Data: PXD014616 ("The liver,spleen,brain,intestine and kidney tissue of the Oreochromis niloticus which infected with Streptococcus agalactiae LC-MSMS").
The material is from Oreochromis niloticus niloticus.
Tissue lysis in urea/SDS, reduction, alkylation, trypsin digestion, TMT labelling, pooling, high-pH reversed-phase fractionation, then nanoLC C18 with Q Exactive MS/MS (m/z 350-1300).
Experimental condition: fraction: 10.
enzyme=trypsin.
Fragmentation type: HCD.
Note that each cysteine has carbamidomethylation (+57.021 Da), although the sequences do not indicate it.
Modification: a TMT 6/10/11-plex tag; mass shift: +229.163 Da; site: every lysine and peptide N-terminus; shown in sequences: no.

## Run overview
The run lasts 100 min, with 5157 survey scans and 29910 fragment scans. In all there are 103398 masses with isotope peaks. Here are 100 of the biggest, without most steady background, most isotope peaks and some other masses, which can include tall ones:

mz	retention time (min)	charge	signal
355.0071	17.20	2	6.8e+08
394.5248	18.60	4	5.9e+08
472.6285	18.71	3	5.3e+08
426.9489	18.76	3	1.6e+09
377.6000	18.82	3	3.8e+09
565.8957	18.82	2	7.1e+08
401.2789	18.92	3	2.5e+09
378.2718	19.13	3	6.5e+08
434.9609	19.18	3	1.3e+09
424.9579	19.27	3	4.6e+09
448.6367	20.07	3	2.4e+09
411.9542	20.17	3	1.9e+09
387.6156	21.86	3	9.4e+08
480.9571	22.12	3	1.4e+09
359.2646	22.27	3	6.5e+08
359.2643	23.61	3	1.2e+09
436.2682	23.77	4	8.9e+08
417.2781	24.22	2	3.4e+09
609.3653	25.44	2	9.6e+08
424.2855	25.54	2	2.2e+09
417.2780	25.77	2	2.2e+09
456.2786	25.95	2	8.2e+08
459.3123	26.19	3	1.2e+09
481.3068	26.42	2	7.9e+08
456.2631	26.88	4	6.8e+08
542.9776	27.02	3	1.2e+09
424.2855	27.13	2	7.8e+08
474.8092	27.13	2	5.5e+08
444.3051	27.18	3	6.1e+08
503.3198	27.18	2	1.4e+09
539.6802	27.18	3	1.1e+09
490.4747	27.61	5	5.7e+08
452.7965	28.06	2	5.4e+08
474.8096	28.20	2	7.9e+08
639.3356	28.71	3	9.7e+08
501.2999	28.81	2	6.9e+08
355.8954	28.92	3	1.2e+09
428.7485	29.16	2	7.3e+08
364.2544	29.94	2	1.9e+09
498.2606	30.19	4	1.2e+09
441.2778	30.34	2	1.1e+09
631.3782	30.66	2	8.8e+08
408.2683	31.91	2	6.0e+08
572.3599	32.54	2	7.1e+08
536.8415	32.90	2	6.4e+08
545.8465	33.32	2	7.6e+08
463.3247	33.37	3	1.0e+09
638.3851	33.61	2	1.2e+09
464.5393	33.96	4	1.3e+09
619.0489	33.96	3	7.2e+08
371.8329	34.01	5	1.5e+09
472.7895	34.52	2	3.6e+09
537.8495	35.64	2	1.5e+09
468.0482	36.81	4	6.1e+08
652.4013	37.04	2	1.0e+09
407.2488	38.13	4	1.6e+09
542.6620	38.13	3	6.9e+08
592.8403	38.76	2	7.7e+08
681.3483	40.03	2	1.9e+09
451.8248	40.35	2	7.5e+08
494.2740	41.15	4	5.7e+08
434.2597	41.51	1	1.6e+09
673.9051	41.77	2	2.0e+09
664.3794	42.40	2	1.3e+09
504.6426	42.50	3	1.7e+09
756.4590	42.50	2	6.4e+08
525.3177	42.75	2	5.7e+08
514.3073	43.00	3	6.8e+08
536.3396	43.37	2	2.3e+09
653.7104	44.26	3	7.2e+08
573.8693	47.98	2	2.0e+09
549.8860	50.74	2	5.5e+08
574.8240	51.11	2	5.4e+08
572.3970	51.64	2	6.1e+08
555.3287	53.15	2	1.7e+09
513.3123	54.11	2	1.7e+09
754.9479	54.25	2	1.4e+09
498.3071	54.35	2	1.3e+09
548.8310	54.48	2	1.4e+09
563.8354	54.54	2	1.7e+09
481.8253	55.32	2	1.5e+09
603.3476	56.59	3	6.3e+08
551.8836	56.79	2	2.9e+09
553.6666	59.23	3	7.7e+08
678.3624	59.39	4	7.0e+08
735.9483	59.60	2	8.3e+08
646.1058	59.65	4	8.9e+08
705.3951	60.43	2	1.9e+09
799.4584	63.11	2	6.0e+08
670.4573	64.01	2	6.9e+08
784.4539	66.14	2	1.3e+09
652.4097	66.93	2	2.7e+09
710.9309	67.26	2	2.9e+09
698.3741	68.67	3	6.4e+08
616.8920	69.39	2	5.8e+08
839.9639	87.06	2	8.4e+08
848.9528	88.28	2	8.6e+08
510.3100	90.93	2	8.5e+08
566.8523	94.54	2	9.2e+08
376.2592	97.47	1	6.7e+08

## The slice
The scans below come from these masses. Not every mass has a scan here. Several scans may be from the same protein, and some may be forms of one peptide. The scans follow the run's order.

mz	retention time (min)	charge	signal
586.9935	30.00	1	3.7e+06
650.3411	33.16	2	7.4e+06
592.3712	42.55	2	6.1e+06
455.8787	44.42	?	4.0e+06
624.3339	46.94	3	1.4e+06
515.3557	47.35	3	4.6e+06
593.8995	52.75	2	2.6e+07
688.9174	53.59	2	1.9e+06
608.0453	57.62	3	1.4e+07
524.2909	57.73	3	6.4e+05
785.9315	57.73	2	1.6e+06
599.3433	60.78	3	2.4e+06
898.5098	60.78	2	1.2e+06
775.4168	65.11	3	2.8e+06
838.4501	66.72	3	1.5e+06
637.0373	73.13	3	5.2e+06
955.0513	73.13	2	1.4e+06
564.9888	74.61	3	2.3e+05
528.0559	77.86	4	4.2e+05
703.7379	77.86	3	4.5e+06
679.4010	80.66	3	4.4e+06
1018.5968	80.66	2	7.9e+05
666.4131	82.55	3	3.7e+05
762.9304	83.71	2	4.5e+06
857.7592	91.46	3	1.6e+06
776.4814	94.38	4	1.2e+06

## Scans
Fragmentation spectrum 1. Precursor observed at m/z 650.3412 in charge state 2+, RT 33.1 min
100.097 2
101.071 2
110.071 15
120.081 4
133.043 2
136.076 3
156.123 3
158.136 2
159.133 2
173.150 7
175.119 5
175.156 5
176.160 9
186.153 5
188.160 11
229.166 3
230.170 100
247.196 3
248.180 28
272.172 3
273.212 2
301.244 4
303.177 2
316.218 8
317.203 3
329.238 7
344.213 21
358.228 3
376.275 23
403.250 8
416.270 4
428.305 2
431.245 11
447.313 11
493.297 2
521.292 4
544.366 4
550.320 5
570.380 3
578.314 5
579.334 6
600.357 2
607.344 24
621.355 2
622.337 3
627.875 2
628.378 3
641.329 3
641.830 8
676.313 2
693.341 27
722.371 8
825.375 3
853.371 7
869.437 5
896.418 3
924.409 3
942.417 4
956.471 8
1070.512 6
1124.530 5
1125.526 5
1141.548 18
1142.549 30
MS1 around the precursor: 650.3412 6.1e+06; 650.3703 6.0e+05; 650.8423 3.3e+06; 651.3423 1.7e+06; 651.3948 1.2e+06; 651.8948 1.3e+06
First choice: NSFDCAK [very high]
Protein: Solute carrier family 25 member 12 (SLC25A12, A0A669BEX0)
Annotation: {"230.170": "whole tag", "693.341": "b4+", "607.344": "y3+", "376.275": "y1+", "344.213": "b1+", "431.245": "b2+", "447.313": "y2+", "956.471": "y6+", "403.250": "a2+", "641.830": "prec-NH3++", "722.371": "y4+", "316.218": "a1+", "853.371": "b5+", "869.437": "y5+", "578.314": "b3+", "550.320": "a3+", "120.081": "Imm-F", "924.409": "b6+", "825.375": "a5+", "896.418": "a6+", "676.313": "b4-NH3+", "133.043": "Imm-C(cam)"}

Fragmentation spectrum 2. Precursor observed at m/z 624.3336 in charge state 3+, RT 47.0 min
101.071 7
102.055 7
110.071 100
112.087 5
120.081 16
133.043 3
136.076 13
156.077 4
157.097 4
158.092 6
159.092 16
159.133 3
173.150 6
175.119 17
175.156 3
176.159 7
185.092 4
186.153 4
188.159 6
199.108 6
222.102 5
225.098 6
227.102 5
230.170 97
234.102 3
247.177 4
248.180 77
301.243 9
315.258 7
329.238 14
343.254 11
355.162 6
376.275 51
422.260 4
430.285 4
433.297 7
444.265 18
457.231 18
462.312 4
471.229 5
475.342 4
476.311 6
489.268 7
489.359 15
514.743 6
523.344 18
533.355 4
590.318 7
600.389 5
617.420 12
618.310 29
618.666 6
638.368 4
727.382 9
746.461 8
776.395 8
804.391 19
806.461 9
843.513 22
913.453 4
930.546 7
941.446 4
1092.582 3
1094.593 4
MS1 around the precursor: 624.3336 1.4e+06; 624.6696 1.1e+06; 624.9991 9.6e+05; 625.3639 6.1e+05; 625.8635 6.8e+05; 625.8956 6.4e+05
First choice: VCEWHSPEQLK [very high]
Protein: Acidic amino acid decarboxylase GADL1 (LOC100712040, A0A669BWY5)
Annotation: {"110.071": "Imm-H", "230.170": "whole tag", "376.275": "y1+", "618.310": "b3+", "843.513": "y5+", "804.391": "b4+", "159.092": "Imm-W", "489.359": "y2+", "329.238": "b1+", "617.420": "y3+", "301.243": "a1+", "776.395": "a4+", "746.461": "y4+", "930.546": "y6+", "590.318": "a3+", "489.268": "b2+", "102.055": "Imm-E", "101.071": "Imm-Q", "355.162": "int. PEQ", "199.108": "int. PE-CO", "225.098": "int. HS", "514.743": "b6++", "471.229": "b5++", "227.102": "int. PE", "600.389": "y3-NH3+", "157.097": "int. SP-CO", "185.092": "int. SP", "422.260": "y5++", "941.446": "b5+", "913.453": "a5+", "133.043": "Imm-C(cam)"}

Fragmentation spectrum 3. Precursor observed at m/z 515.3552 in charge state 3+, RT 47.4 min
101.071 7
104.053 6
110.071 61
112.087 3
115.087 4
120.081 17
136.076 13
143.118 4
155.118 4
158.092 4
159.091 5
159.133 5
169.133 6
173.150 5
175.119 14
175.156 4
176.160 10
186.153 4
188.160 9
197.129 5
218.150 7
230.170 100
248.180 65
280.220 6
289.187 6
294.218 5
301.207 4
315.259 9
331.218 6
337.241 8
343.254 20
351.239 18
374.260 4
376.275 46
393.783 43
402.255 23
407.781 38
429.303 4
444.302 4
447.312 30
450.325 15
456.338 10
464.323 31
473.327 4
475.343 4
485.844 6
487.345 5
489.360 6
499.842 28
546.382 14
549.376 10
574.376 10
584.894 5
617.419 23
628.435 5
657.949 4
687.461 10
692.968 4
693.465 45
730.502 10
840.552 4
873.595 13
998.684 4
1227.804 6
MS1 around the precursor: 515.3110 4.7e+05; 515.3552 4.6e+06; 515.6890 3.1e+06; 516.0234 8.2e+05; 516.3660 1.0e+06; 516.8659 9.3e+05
First choice: KNLLAVAK [very high]
Protein: Vesicle amine transport 1 (VAT1, I3IX29)
Annotation: {"230.170": "whole tag", "376.275": "y1+", "407.781": "b3++", "464.323": "b4++", "447.312": "y2+", "499.842": "b5++", "617.419": "y4+", "351.239": "b2++", "546.382": "y3+", "730.502": "y5+", "549.376": "b6++", "294.218": "b1++", "584.894": "b7++", "998.684": "b5+", "429.303": "y2-H2O+"}

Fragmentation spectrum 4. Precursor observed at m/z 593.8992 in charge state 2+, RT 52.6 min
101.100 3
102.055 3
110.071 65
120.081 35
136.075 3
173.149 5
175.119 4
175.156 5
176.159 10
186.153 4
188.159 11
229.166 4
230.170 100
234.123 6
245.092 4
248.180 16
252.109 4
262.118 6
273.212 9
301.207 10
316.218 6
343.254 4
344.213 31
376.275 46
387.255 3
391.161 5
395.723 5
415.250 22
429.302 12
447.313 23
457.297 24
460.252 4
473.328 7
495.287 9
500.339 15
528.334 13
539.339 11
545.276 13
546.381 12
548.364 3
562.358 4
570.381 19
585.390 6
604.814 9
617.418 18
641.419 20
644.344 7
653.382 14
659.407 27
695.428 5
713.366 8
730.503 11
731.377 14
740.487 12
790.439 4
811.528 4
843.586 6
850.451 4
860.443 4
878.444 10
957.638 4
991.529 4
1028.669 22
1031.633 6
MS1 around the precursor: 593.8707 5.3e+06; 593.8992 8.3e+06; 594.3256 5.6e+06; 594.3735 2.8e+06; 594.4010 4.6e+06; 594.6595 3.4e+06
Relative to scan 3, this peptide measures about 357.26 Da lighter. Recurring here: scan 3's y1+, y2+, y3+, y4+ and y5+. Shifted by that mass: scan 3's b5+ to 641.419 (b4+ here).
First choice: NLLAVAK [very high]
Protein: Vesicle amine transport 1 (VAT1, I3IX29)
Annotation: {"230.170": "whole tag", "376.275": "y1+", "344.213": "b1+", "457.297": "b2+", "447.313": "y2+", "641.419": "b4+", "570.381": "b3+", "617.418": "y4+", "740.487": "b5+", "546.381": "y3+", "429.302": "a2+", "730.503": "y5+", "585.390": "prec-NH3++", "843.586": "y6+", "316.218": "a1+", "811.528": "b6+"}

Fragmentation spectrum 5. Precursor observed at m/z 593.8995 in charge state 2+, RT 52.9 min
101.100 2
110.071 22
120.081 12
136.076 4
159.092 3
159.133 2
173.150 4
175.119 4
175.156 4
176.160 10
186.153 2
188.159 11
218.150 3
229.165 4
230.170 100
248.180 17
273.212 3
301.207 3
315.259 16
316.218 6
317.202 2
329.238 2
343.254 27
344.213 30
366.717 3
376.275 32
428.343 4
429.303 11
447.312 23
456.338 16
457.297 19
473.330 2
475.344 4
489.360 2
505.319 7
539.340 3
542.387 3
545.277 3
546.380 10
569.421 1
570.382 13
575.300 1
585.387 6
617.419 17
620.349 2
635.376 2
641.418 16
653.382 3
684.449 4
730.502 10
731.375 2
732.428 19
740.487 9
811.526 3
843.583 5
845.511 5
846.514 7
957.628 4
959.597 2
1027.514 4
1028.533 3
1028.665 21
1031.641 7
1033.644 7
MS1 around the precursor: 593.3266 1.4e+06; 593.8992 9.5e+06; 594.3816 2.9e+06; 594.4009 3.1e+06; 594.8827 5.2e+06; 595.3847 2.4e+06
Same precursor as scan 4 and at about the same time. Recurring here: scan 4's b5+, b6+, y1+, y2+, y3+, y4+, y5+ and y6+.
First choice: NLLAVAK [very high]
Protein: Vesicle amine transport 1 (VAT1, I3IX29)
Annotation: {"230.170": "whole tag", "376.275": "y1+", "344.213": "b1+", "447.312": "y2+", "457.297": "b2+", "617.419": "y4+", "641.418": "b4+", "570.382": "b3+", "429.303": "a2+", "730.502": "y5+", "546.380": "y3+", "740.487": "b5+", "316.218": "a1+", "585.387": "prec-NH3++", "843.583": "y6+", "542.387": "a3+", "811.526": "b6+"}

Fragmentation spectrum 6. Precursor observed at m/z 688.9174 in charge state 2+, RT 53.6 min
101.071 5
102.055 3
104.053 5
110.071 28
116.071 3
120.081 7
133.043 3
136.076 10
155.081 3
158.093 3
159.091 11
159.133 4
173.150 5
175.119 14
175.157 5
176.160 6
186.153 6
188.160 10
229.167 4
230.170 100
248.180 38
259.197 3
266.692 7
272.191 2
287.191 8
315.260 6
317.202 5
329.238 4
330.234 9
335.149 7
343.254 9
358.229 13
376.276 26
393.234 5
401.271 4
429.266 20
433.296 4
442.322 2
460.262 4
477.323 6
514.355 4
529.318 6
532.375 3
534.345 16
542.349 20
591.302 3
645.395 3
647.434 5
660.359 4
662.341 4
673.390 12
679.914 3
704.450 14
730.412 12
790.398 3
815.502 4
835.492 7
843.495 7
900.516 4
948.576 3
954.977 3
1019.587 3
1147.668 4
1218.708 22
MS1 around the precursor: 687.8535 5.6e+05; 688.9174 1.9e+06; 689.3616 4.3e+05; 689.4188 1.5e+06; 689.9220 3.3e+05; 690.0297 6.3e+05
First choice: GAALMGIGTK [very high]
Protein: Acidic amino acid decarboxylase GADL1 (LOC100712040, A0A669BWY5)
Annotation: {"230.170": "whole tag", "376.276": "y1+", "429.266": "b3+", "542.349": "b4+", "534.345": "y3+", "704.450": "y5+", "358.229": "b2+", "730.412": "b6+", "673.390": "b5+", "330.234": "a2+", "287.191": "b1+", "835.492": "y6+", "843.495": "b7+", "477.323": "y2+", "647.434": "y4+", "104.053": "Imm-M", "514.355": "a4+", "401.271": "a3+", "815.502": "a7+", "900.516": "b8+", "259.197": "a1+", "645.395": "a5+", "948.576": "y7+", "679.914": "prec-H2O++"}

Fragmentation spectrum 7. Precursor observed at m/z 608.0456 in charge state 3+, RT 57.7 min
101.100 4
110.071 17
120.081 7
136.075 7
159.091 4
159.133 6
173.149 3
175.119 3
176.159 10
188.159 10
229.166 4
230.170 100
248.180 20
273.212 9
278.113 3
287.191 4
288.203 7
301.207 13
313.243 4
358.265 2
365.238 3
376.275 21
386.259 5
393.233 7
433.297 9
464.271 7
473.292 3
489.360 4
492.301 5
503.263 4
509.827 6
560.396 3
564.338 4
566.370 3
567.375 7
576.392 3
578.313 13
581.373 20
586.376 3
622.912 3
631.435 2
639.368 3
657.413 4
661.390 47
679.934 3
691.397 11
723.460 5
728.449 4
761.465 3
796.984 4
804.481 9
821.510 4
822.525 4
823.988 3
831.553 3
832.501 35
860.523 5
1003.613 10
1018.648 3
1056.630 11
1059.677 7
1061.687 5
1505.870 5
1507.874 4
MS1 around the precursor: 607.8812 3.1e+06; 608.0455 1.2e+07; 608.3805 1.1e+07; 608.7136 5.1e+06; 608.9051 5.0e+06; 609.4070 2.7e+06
First choice: AYNLLKPMGK [very high]
Protein: Vesicle amine transport 1 (VAT1, I3IX29)
Annotation: {"230.170": "whole tag", "661.390": "y4+", "376.275": "y1+", "581.373": "b6++", "578.313": "b3+", "301.207": "b1+", "691.397": "b4+", "433.297": "y2+", "273.212": "a1+", "804.481": "b5+", "136.075": "Imm-Y", "464.271": "b2+", "509.827": "y5++", "564.338": "y3+", "761.465": "y9++", "1018.648": "y5+", "566.370": "y6++", "679.934": "y8++", "622.912": "y7++", "358.265": "y1-H2O+"}

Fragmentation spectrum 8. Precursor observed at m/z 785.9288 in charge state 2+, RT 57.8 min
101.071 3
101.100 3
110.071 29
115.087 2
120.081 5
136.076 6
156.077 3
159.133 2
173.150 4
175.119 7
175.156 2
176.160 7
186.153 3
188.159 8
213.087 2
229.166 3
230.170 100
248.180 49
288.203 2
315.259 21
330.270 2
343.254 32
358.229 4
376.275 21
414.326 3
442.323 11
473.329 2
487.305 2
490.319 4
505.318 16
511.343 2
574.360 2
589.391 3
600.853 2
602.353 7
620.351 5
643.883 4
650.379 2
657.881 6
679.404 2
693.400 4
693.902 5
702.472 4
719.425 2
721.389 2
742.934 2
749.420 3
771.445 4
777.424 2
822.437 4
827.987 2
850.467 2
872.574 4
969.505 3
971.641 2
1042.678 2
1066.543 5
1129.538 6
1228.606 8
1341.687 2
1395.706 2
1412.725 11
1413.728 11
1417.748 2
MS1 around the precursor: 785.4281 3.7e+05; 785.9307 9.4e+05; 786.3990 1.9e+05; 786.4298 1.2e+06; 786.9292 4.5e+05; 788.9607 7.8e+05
First choice: IVCFTTDEK [very high]
Protein: Sarcosine dehydrogenase, mitochondrial (SARDH, A0A669CEX4)
Annotation: {"230.170": "whole tag", "343.254": "b1+", "315.259": "a1+", "376.275": "y1+", "505.318": "y2+", "442.323": "b2+", "1228.606": "y8+", "602.353": "b3+", "1129.538": "y7+", "120.081": "Imm-F", "1066.543": "b7+", "822.437": "y5+", "749.420": "b4+", "969.505": "y6+", "414.326": "a2+", "777.424": "prec-NH3++", "850.467": "b5+", "487.305": "y2-H2O+", "574.360": "a3+", "721.389": "y4+"}

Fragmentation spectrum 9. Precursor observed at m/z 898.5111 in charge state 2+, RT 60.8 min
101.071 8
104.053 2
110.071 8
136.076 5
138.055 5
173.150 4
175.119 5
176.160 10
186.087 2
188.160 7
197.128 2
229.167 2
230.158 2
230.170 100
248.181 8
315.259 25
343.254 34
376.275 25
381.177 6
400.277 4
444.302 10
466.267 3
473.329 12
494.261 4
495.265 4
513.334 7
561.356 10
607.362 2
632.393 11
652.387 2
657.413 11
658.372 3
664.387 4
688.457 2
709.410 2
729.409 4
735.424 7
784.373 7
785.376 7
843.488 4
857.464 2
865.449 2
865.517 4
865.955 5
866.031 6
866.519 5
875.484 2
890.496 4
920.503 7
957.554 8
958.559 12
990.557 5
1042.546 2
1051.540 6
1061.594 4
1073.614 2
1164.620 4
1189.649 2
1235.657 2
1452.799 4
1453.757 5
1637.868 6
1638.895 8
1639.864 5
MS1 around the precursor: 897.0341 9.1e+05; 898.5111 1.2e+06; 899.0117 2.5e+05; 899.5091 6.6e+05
First choice: ITYGAANMLAGQK [very high]
Protein: Vesicle amine transport 1 (VAT1, I3IX29)
Annotation: {"230.170": "whole tag", "343.254": "b1+", "315.259": "a1+", "376.275": "y1+", "632.393": "y4+", "444.302": "b2+", "561.356": "y3+", "101.071": "Imm-Q", "920.503": "b7+", "735.424": "b5+", "1051.540": "b8+", "136.076": "Imm-Y", "1453.757": "y12+", "990.557": "y7+", "664.387": "b4+", "1164.620": "b9+", "1061.594": "y8+", "607.362": "b3+", "104.053": "Imm-M", "1189.649": "y10+", "1235.657": "b10+"}

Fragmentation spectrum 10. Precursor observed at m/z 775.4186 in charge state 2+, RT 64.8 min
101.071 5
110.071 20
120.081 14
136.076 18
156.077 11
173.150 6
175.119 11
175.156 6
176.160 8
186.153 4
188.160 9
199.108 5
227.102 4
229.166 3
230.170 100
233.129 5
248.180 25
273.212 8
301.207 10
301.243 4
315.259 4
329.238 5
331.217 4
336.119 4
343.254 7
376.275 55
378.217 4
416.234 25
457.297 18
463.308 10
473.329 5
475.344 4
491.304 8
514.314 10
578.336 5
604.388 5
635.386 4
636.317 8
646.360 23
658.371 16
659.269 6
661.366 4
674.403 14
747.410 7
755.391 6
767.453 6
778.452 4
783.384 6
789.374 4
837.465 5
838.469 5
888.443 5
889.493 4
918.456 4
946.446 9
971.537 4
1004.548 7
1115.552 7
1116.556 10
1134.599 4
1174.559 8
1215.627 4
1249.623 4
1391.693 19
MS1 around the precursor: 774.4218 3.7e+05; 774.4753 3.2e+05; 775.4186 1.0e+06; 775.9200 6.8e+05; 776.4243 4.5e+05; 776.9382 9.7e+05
First choice: ADYGFYIDK [very high]
Protein: Sarcosine dehydrogenase, mitochondrial (SARDH, A0A669CEX4)
Annotation: {"230.170": "whole tag", "376.275": "y1+", "416.234": "b2+", "136.076": "Imm-Y", "120.081": "Imm-F", "301.207": "b1+", "946.446": "b6+", "1174.559": "b8+", "491.304": "y2+", "273.212": "a1+", "636.317": "b4+", "755.391": "a5+", "783.384": "b5+", "767.453": "y4+", "604.388": "y3+", "971.537": "y6+", "1134.599": "y7+", "1249.623": "y8+", "918.456": "a6+", "336.119": "int. DYG"}

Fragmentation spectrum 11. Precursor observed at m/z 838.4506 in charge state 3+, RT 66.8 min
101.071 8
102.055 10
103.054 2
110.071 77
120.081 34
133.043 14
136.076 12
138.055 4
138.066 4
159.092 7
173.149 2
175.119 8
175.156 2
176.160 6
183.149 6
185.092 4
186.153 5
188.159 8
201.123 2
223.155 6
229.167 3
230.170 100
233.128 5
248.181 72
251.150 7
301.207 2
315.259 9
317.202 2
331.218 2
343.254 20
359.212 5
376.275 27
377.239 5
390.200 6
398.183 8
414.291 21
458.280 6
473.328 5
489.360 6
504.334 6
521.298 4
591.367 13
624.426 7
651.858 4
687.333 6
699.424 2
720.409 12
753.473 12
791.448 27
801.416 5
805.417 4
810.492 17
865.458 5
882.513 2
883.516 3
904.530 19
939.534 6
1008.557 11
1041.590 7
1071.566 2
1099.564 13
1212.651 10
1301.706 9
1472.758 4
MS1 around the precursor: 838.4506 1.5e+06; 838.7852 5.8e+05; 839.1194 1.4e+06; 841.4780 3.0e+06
First choice: IAPLEEGCLPYHLAESQK [very high]
Protein: Solute carrier family 25 member 12 (SLC25A12, A0A669BEX0)
Annotation: {"230.170": "whole tag", "110.071": "Imm-H", "376.275": "y1+", "791.448": "y5+", "414.291": "b2+", "343.254": "b1+", "904.530": "y6+", "133.043": "Imm-C(cam)", "1099.564": "b8+", "591.367": "y3+", "720.409": "y4+", "136.076": "Imm-Y", "753.473": "b5+", "102.055": "Imm-E", "1212.651": "b9+", "1301.706": "y9+", "315.259": "a1+", "101.071": "Imm-Q", "398.183": "int. PYH", "251.150": "int. HL", "1041.590": "y7+", "624.426": "b4+", "504.334": "y2+", "939.534": "b7+", "223.155": "int. HL-CO", "521.298": "y7++", "805.417": "b12++", "1472.758": "b11+", "882.513": "b6+", "1071.566": "a8+"}

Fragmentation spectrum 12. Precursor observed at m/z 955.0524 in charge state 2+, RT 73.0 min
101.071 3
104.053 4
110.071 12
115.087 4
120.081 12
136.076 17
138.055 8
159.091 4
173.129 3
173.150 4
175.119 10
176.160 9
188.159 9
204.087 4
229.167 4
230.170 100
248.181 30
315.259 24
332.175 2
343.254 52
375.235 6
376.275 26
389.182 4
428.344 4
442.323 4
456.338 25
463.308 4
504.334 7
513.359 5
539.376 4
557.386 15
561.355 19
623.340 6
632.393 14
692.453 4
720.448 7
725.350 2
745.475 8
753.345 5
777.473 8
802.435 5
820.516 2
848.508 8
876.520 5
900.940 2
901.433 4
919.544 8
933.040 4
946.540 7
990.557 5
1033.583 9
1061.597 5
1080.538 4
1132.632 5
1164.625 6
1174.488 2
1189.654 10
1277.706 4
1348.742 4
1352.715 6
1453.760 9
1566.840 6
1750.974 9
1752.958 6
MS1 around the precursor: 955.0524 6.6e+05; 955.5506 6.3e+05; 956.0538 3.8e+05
Against scan 9, the neutral mass is about 113.08 Da heavier. The peaks in common include scan 9's b1+, y1+, y3+, y4+, y7+, y8+, y10+ and y12+. Moved by the same mass: that scan's b2+ to 557.386 (b3+ here), b3+ to 720.448 (b4+ here), b4+ to 777.473 (b5+ here), b5+ to 848.508 (b6+ here), b7+ to 1033.583 (b8+ here).
First choice: LITYGAANMLAGQK [very high]
Protein: Vesicle amine transport 1 (VAT1, I3IX29)
Annotation: {"230.170": "whole tag", "343.254": "b1+", "376.275": "y1+", "456.338": "b2+", "315.259": "a1+", "561.355": "y3+", "136.076": "Imm-Y", "557.386": "b3+", "632.393": "y4+", "1189.654": "y10+", "1453.760": "y12+", "1033.583": "b8+", "745.475": "y5+", "848.508": "b6+", "919.544": "b7+", "777.473": "b5+", "720.448": "b4+", "946.540": "prec-NH3++", "504.334": "y2+", "1566.840": "y13+", "1164.625": "b9+", "1352.715": "y11+", "1061.597": "y8+", "1132.632": "y9+", "876.520": "y6+", "990.557": "y7+", "692.453": "a4+", "104.053": "Imm-M", "1277.706": "b10+", "428.344": "a2+", "539.376": "b3-H2O+", "1348.742": "b11+", "101.071": "Imm-Q", "820.516": "a6+"}

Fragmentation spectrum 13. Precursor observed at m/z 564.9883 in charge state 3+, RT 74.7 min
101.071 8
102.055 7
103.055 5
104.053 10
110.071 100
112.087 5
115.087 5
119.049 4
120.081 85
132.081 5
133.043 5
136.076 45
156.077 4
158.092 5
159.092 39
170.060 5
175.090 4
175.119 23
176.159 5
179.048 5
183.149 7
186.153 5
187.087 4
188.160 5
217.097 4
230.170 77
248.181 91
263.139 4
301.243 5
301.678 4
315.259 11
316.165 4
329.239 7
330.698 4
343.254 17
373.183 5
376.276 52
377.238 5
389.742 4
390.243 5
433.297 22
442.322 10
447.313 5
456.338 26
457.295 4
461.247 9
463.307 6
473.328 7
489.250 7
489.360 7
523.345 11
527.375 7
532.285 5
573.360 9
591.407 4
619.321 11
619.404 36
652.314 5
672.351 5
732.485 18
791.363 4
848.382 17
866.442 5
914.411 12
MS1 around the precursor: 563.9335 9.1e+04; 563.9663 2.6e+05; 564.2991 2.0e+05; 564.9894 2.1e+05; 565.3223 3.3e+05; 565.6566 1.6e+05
First choice: ILYIIGGDSAANTR [very high]
Protein: E3 ubiquitin-protein ligase (HECTD1, A0A669B0Y9)
Annotation: {"230.170": "whole tag", "136.076": "Imm-Y", "619.404": "b3+", "456.338": "b2+", "175.119": "y1+", "732.485": "b4+", "343.254": "b1+", "848.382": "y9+", "315.259": "a1+", "619.321": "y6+", "461.247": "y4+", "158.092": "y1-NH3+", "532.285": "y5+", "112.087": "Imm-R-NH3", "373.183": "y3-NH3+", "591.407": "a3+", "791.363": "y8+"}

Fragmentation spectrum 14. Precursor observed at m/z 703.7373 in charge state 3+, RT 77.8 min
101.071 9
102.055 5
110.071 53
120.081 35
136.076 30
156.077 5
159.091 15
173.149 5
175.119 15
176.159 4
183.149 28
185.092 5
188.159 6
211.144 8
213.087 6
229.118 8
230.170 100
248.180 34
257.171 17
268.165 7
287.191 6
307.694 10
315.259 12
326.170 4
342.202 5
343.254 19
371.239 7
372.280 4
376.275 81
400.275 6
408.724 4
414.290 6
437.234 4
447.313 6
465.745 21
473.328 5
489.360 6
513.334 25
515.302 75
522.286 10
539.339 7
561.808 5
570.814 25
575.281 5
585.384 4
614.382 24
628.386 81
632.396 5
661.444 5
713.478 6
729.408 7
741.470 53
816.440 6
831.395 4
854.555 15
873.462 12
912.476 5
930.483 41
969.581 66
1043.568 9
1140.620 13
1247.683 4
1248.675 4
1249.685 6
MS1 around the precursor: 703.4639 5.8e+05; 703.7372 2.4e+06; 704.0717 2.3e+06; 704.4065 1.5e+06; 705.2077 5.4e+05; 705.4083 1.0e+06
First choice: GLDIILDPLGGSDTHK [very high]
Protein: Vesicle amine transport 1 (VAT1, I3IX29)
Annotation: {"230.170": "whole tag", "628.386": "b4+", "376.275": "y1+", "515.302": "b3+", "969.581": "b7+", "110.071": "Imm-H", "741.470": "b5+", "930.483": "y7+", "183.149": "int. PL-CO", "513.334": "y2+", "570.814": "y9++", "614.382": "y3+", "465.745": "y7++", "257.171": "y2++", "854.555": "b6+", "1140.620": "y9+", "873.462": "y6+", "522.286": "y8++", "307.694": "y3++", "1043.568": "y8+", "211.144": "int. PL", "229.118": "int. LD", "268.165": "int. PLG", "729.408": "y4+", "400.275": "b2+", "287.191": "b1+", "213.087": "int. DP", "713.478": "a5+", "816.440": "y5+", "185.092": "int. DP-CO", "342.202": "int. LDI", "561.808": "y9-H2O++", "912.476": "y7-H2O+", "437.234": "y6++", "372.280": "a2+", "408.724": "y5++", "326.170": "int. LDP"}

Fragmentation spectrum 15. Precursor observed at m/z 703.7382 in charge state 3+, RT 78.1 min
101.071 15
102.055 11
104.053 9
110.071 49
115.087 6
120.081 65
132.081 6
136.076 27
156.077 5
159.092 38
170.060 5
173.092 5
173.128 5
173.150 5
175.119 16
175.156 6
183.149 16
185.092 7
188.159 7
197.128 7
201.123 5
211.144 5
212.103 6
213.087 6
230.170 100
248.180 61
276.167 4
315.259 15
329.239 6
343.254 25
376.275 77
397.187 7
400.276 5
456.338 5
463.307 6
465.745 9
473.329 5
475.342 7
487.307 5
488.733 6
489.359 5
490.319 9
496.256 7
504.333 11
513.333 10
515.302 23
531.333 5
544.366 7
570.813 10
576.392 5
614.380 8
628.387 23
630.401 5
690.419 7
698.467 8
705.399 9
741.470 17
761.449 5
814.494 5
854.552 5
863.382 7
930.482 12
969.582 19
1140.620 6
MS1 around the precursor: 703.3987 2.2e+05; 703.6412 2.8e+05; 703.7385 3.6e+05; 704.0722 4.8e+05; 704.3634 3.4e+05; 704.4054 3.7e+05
The same precursor as scan 14 and at about the same time. The peaks in common include that scan's b7+, y1+, y2+, y3+, y7+, y7++, y9+ and y9++.
First choice: GLDIILDPLGGSDTHK [very high]
Protein: Vesicle amine transport 1 (VAT1, I3IX29)
Annotation: {"230.170": "whole tag", "376.275": "y1+", "110.071": "Imm-H", "628.387": "b4+", "515.302": "b3+", "969.582": "b7+", "741.470": "b5+", "930.482": "y7+", "570.813": "y9++", "513.333": "y2+", "465.745": "y7++", "614.380": "y3+", "1140.620": "y9+", "854.552": "b6+", "487.307": "a3+", "400.276": "b2+"}

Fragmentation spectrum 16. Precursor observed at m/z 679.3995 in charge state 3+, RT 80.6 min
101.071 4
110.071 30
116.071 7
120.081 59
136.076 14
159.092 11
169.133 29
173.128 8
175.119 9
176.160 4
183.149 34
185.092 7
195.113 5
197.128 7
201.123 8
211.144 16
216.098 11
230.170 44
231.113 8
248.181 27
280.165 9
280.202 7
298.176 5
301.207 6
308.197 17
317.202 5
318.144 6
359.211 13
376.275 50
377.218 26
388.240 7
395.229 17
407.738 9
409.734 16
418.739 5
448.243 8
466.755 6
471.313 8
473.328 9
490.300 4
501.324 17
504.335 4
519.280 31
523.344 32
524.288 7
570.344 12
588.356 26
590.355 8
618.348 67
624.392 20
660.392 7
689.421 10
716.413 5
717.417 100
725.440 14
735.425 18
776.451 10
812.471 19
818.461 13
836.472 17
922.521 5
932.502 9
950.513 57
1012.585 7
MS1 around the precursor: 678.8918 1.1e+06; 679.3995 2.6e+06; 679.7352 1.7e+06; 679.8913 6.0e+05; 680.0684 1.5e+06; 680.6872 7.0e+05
First choice: SMAVVPPISLSTTFK [very high]
Protein: Cystathionine gamma-lyase (CTH, A0A669EUB1)
Annotation: {"717.417": "b5+", "618.348": "b4+", "120.081": "Imm-F", "376.275": "y1+", "230.170": "whole tag", "523.344": "y2+", "519.280": "b3+", "624.392": "y3+", "812.471": "y5+", "395.229": "int. PPIS", "308.197": "int. PPI", "725.440": "y4+", "689.421": "a5+", "280.165": "int. PIS-H2O", "448.243": "b2+", "590.355": "a4+", "660.392": "y10++", "1012.585": "y7+", "298.176": "int. PIS", "317.202": "b1+"}

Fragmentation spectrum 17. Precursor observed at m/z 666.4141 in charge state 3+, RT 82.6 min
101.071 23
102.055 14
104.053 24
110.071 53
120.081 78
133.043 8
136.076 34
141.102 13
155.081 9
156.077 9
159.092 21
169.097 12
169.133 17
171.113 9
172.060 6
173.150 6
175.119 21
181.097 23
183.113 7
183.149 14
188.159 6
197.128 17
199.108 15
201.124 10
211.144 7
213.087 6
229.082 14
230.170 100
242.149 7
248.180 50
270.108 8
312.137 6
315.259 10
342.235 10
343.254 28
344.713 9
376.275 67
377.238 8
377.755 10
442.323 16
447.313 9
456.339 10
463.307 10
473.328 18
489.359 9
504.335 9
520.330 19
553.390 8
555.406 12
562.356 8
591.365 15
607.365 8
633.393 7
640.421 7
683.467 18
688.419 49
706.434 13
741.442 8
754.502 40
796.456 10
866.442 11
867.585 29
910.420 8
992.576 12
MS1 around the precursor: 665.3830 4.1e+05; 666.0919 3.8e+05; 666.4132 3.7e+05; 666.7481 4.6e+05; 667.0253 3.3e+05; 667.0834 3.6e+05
First choice: LVIQALPTMLPAGSK [very high]
Protein: ETS domain-containing protein (LOC100711332, A0A669DVF7)
Annotation: {"230.170": "whole tag", "376.275": "y1+", "688.419": "y5+", "754.502": "b5+", "867.585": "b6+", "343.254": "b1+", "104.053": "Imm-M", "101.071": "Imm-Q", "520.330": "y3+", "683.467": "b4+", "442.323": "b2+", "591.365": "y4+", "555.406": "b3+", "463.307": "y2+", "315.259": "a1+", "344.713": "y5++"}

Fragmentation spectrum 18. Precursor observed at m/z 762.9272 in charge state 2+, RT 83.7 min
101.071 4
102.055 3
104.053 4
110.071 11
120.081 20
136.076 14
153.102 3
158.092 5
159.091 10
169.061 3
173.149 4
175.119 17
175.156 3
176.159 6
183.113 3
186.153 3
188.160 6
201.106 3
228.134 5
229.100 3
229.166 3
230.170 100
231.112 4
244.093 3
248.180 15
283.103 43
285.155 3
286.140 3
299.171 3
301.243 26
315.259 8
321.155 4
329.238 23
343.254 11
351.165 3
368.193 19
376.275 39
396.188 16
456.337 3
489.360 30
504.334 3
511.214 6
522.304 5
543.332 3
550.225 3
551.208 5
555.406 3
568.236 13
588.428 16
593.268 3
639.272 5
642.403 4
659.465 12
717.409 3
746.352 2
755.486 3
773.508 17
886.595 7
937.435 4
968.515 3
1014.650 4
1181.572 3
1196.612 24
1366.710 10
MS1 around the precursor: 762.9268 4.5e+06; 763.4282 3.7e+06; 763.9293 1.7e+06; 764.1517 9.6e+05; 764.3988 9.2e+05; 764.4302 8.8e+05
First choice: VPMFGLEAIYR [low]
Protein: Sarcosine dehydrogenase, mitochondrial (SARDH, A0A669CEX4), if the peptide is right
Annotation: {"230.170": "whole tag", "301.243": "a1+", "1196.612": "y10+", "329.238": "b1+", "120.081": "Imm-F", "175.119": "y1+", "136.076": "Imm-Y", "522.304": "y4+", "158.092": "y1-NH3+", "104.053": "Imm-M", "321.155": "y2-NH3+", "968.515": "y8+", "102.055": "Imm-E"}

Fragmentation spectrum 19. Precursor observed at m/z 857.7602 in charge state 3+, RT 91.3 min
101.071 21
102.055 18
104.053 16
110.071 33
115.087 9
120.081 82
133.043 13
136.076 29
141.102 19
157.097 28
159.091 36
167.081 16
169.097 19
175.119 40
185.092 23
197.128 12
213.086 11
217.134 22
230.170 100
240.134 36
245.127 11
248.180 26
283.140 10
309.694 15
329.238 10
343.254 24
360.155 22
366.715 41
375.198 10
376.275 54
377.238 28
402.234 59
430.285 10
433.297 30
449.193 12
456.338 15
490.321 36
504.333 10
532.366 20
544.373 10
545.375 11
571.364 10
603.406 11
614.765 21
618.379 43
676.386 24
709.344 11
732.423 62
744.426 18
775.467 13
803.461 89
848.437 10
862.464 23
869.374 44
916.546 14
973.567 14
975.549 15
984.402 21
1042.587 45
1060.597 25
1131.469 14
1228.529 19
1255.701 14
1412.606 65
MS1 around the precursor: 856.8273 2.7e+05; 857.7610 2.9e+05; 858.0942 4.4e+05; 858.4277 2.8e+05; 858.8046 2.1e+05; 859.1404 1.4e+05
First choice: FLQNALGSVPSPFDCFLCNR [very high]
Protein: Cystathionine gamma-lyase (CTH, A0A669EUB1)
Annotation: {"230.170": "whole tag", "803.461": "b5+", "120.081": "Imm-F", "1412.606": "y11+", "732.423": "b4+", "1042.587": "b8-H2O+", "869.374": "y6+", "618.379": "b3+", "175.119": "y1+", "490.321": "b2+", "157.097": "int. PS-CO", "377.238": "b1+", "1060.597": "b8+", "185.092": "int. PS", "217.134": "int. PF-CO", "360.155": "int. PFD", "101.071": "Imm-Q", "614.765": "y9++", "984.402": "y7+", "1228.529": "y9+", "167.081": "int. PS-H2O", "916.546": "b6+", "1131.469": "y8+", "973.567": "b7+", "133.043": "Imm-C(cam)", "775.467": "a5+", "197.128": "int. VP", "449.193": "y3+", "245.127": "int. PF", "709.344": "y5+"}

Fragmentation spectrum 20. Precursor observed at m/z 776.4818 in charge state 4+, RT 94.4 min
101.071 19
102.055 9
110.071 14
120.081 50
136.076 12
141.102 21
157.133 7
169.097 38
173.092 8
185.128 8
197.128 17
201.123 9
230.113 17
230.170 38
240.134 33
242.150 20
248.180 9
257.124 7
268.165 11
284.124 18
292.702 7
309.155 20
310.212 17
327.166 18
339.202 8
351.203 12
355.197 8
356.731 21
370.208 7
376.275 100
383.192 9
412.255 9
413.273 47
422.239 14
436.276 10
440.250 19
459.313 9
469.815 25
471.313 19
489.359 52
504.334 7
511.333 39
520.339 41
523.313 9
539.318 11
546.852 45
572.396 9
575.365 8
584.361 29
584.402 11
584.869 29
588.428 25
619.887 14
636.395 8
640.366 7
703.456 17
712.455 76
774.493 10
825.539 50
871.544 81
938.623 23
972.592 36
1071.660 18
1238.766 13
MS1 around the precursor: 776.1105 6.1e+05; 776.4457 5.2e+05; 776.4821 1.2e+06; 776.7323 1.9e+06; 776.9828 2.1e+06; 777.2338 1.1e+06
First choice: LGALQLLTAGAIAGIPAASLVTPADVIK [very high]
Protein: Solute carrier family 25 member 12 (SLC25A12, A0A669BEX0)
Annotation: {"376.275": "y1+", "871.544": "y6+", "712.455": "b5+", "489.359": "y2+", "825.539": "b6+", "230.170": "whole tag", "169.097": "int. PA", "972.592": "y7+", "240.134": "int. PAA", "584.361": "y9-NH3++", "588.428": "y3+", "938.623": "b7+", "141.102": "int. PA-CO", "242.150": "int. LQ", "471.313": "b3+", "101.071": "Imm-Q", "440.250": "int. PAASL", "327.166": "int. PAAS", "284.124": "int. PAD", "1071.660": "y8+", "703.456": "y4+", "230.113": "int. TAG", "1238.766": "b11+", "539.318": "int. PAASLV", "268.165": "int. GIP", "584.402": "b4+", "774.493": "y5+", "436.276": "y6++", "383.192": "int. PADV", "201.123": "int. SL", "339.202": "int. AGIP", "173.092": "int. TA", "636.395": "y10++", "185.128": "int. AL", "157.133": "int. AL-CO", "370.208": "int. GALQ"}

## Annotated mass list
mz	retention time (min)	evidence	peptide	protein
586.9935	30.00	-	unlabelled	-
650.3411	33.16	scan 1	NSFDCAK	SLC25A12
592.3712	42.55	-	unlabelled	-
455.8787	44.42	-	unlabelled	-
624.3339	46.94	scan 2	VCEWHSPEQLK	Acidic amino acid decarboxylase GADL1 (A0A669BWY5)
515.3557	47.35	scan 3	KNLLAVAK	VAT1
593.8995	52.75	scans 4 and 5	NLLAVAK	VAT1
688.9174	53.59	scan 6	GAALMGIGTK	Acidic amino acid decarboxylase GADL1 (A0A669BWY5)
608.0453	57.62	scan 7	AYNLLKPMGK	VAT1
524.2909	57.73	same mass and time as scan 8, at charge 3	IVCFTTDEK	SARDH
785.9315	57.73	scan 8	IVCFTTDEK	SARDH
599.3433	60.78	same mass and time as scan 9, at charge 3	ITYGAANMLAGQK	VAT1
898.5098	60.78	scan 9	ITYGAANMLAGQK	VAT1
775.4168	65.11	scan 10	ADYGFYIDK	SARDH
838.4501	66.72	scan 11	IAPLEEGCLPYHLAESQK	SLC25A12
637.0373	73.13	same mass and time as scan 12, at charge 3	LITYGAANMLAGQK	VAT1
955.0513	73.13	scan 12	LITYGAANMLAGQK	VAT1
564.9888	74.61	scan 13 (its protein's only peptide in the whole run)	ILYIIGGDSAANTR	HECTD1 (rests on one peptide)
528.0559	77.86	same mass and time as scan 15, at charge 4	GLDIILDPLGGSDTHK	VAT1
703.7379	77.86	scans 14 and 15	GLDIILDPLGGSDTHK	VAT1
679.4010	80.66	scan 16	SMAVVPPISLSTTFK	CTH
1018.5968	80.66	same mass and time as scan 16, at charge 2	SMAVVPPISLSTTFK	CTH
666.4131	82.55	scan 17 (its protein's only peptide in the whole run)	LVIQALPTMLPAGSK	ETS domain-containing protein (A0A669DVF7) (rests on one peptide)
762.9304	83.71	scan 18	VPMFGLEAIYR (uncertain)	SARDH, if the peptide is right
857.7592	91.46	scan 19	FLQNALGSVPSPFDCFLCNR	CTH
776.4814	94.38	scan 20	LGALQLLTAGAIAGIPAASLVTPADVIK	SLC25A12

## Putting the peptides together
- Scans 1, 11 and 20: 3 peptides of Solute carrier family 25 member 12 (SLC25A12, A0A669BEX0). These scans cover residues 293-310, 372-378 and 517-544 of its 676 residues.
- Scans 2 and 6: 2 peptides of Acidic amino acid decarboxylase GADL1 (LOC100712040, A0A669BWY5). These scans cover residues 90-100 and 245-254 of its 541 residues.
- Scans 3, 4, 5, 7, 9, 12, 14 and 15: 6 peptides of Vesicle amine transport 1 (VAT1, I3IX29). These scans cover residues 269-316 of its 469 residues.
- Scans 8 and 10: 2 peptides of Sarcosine dehydrogenase, mitochondrial (SARDH, A0A669CEX4). These scans cover residues 840-848 and 870-878 of its 934 residues. Scan 18 may belong here too.
- Scans 16 and 19: 2 peptides of Cystathionine gamma-lyase (CTH, A0A669EUB1). These scans cover residues 40-54 and 245-264 of its 408 residues.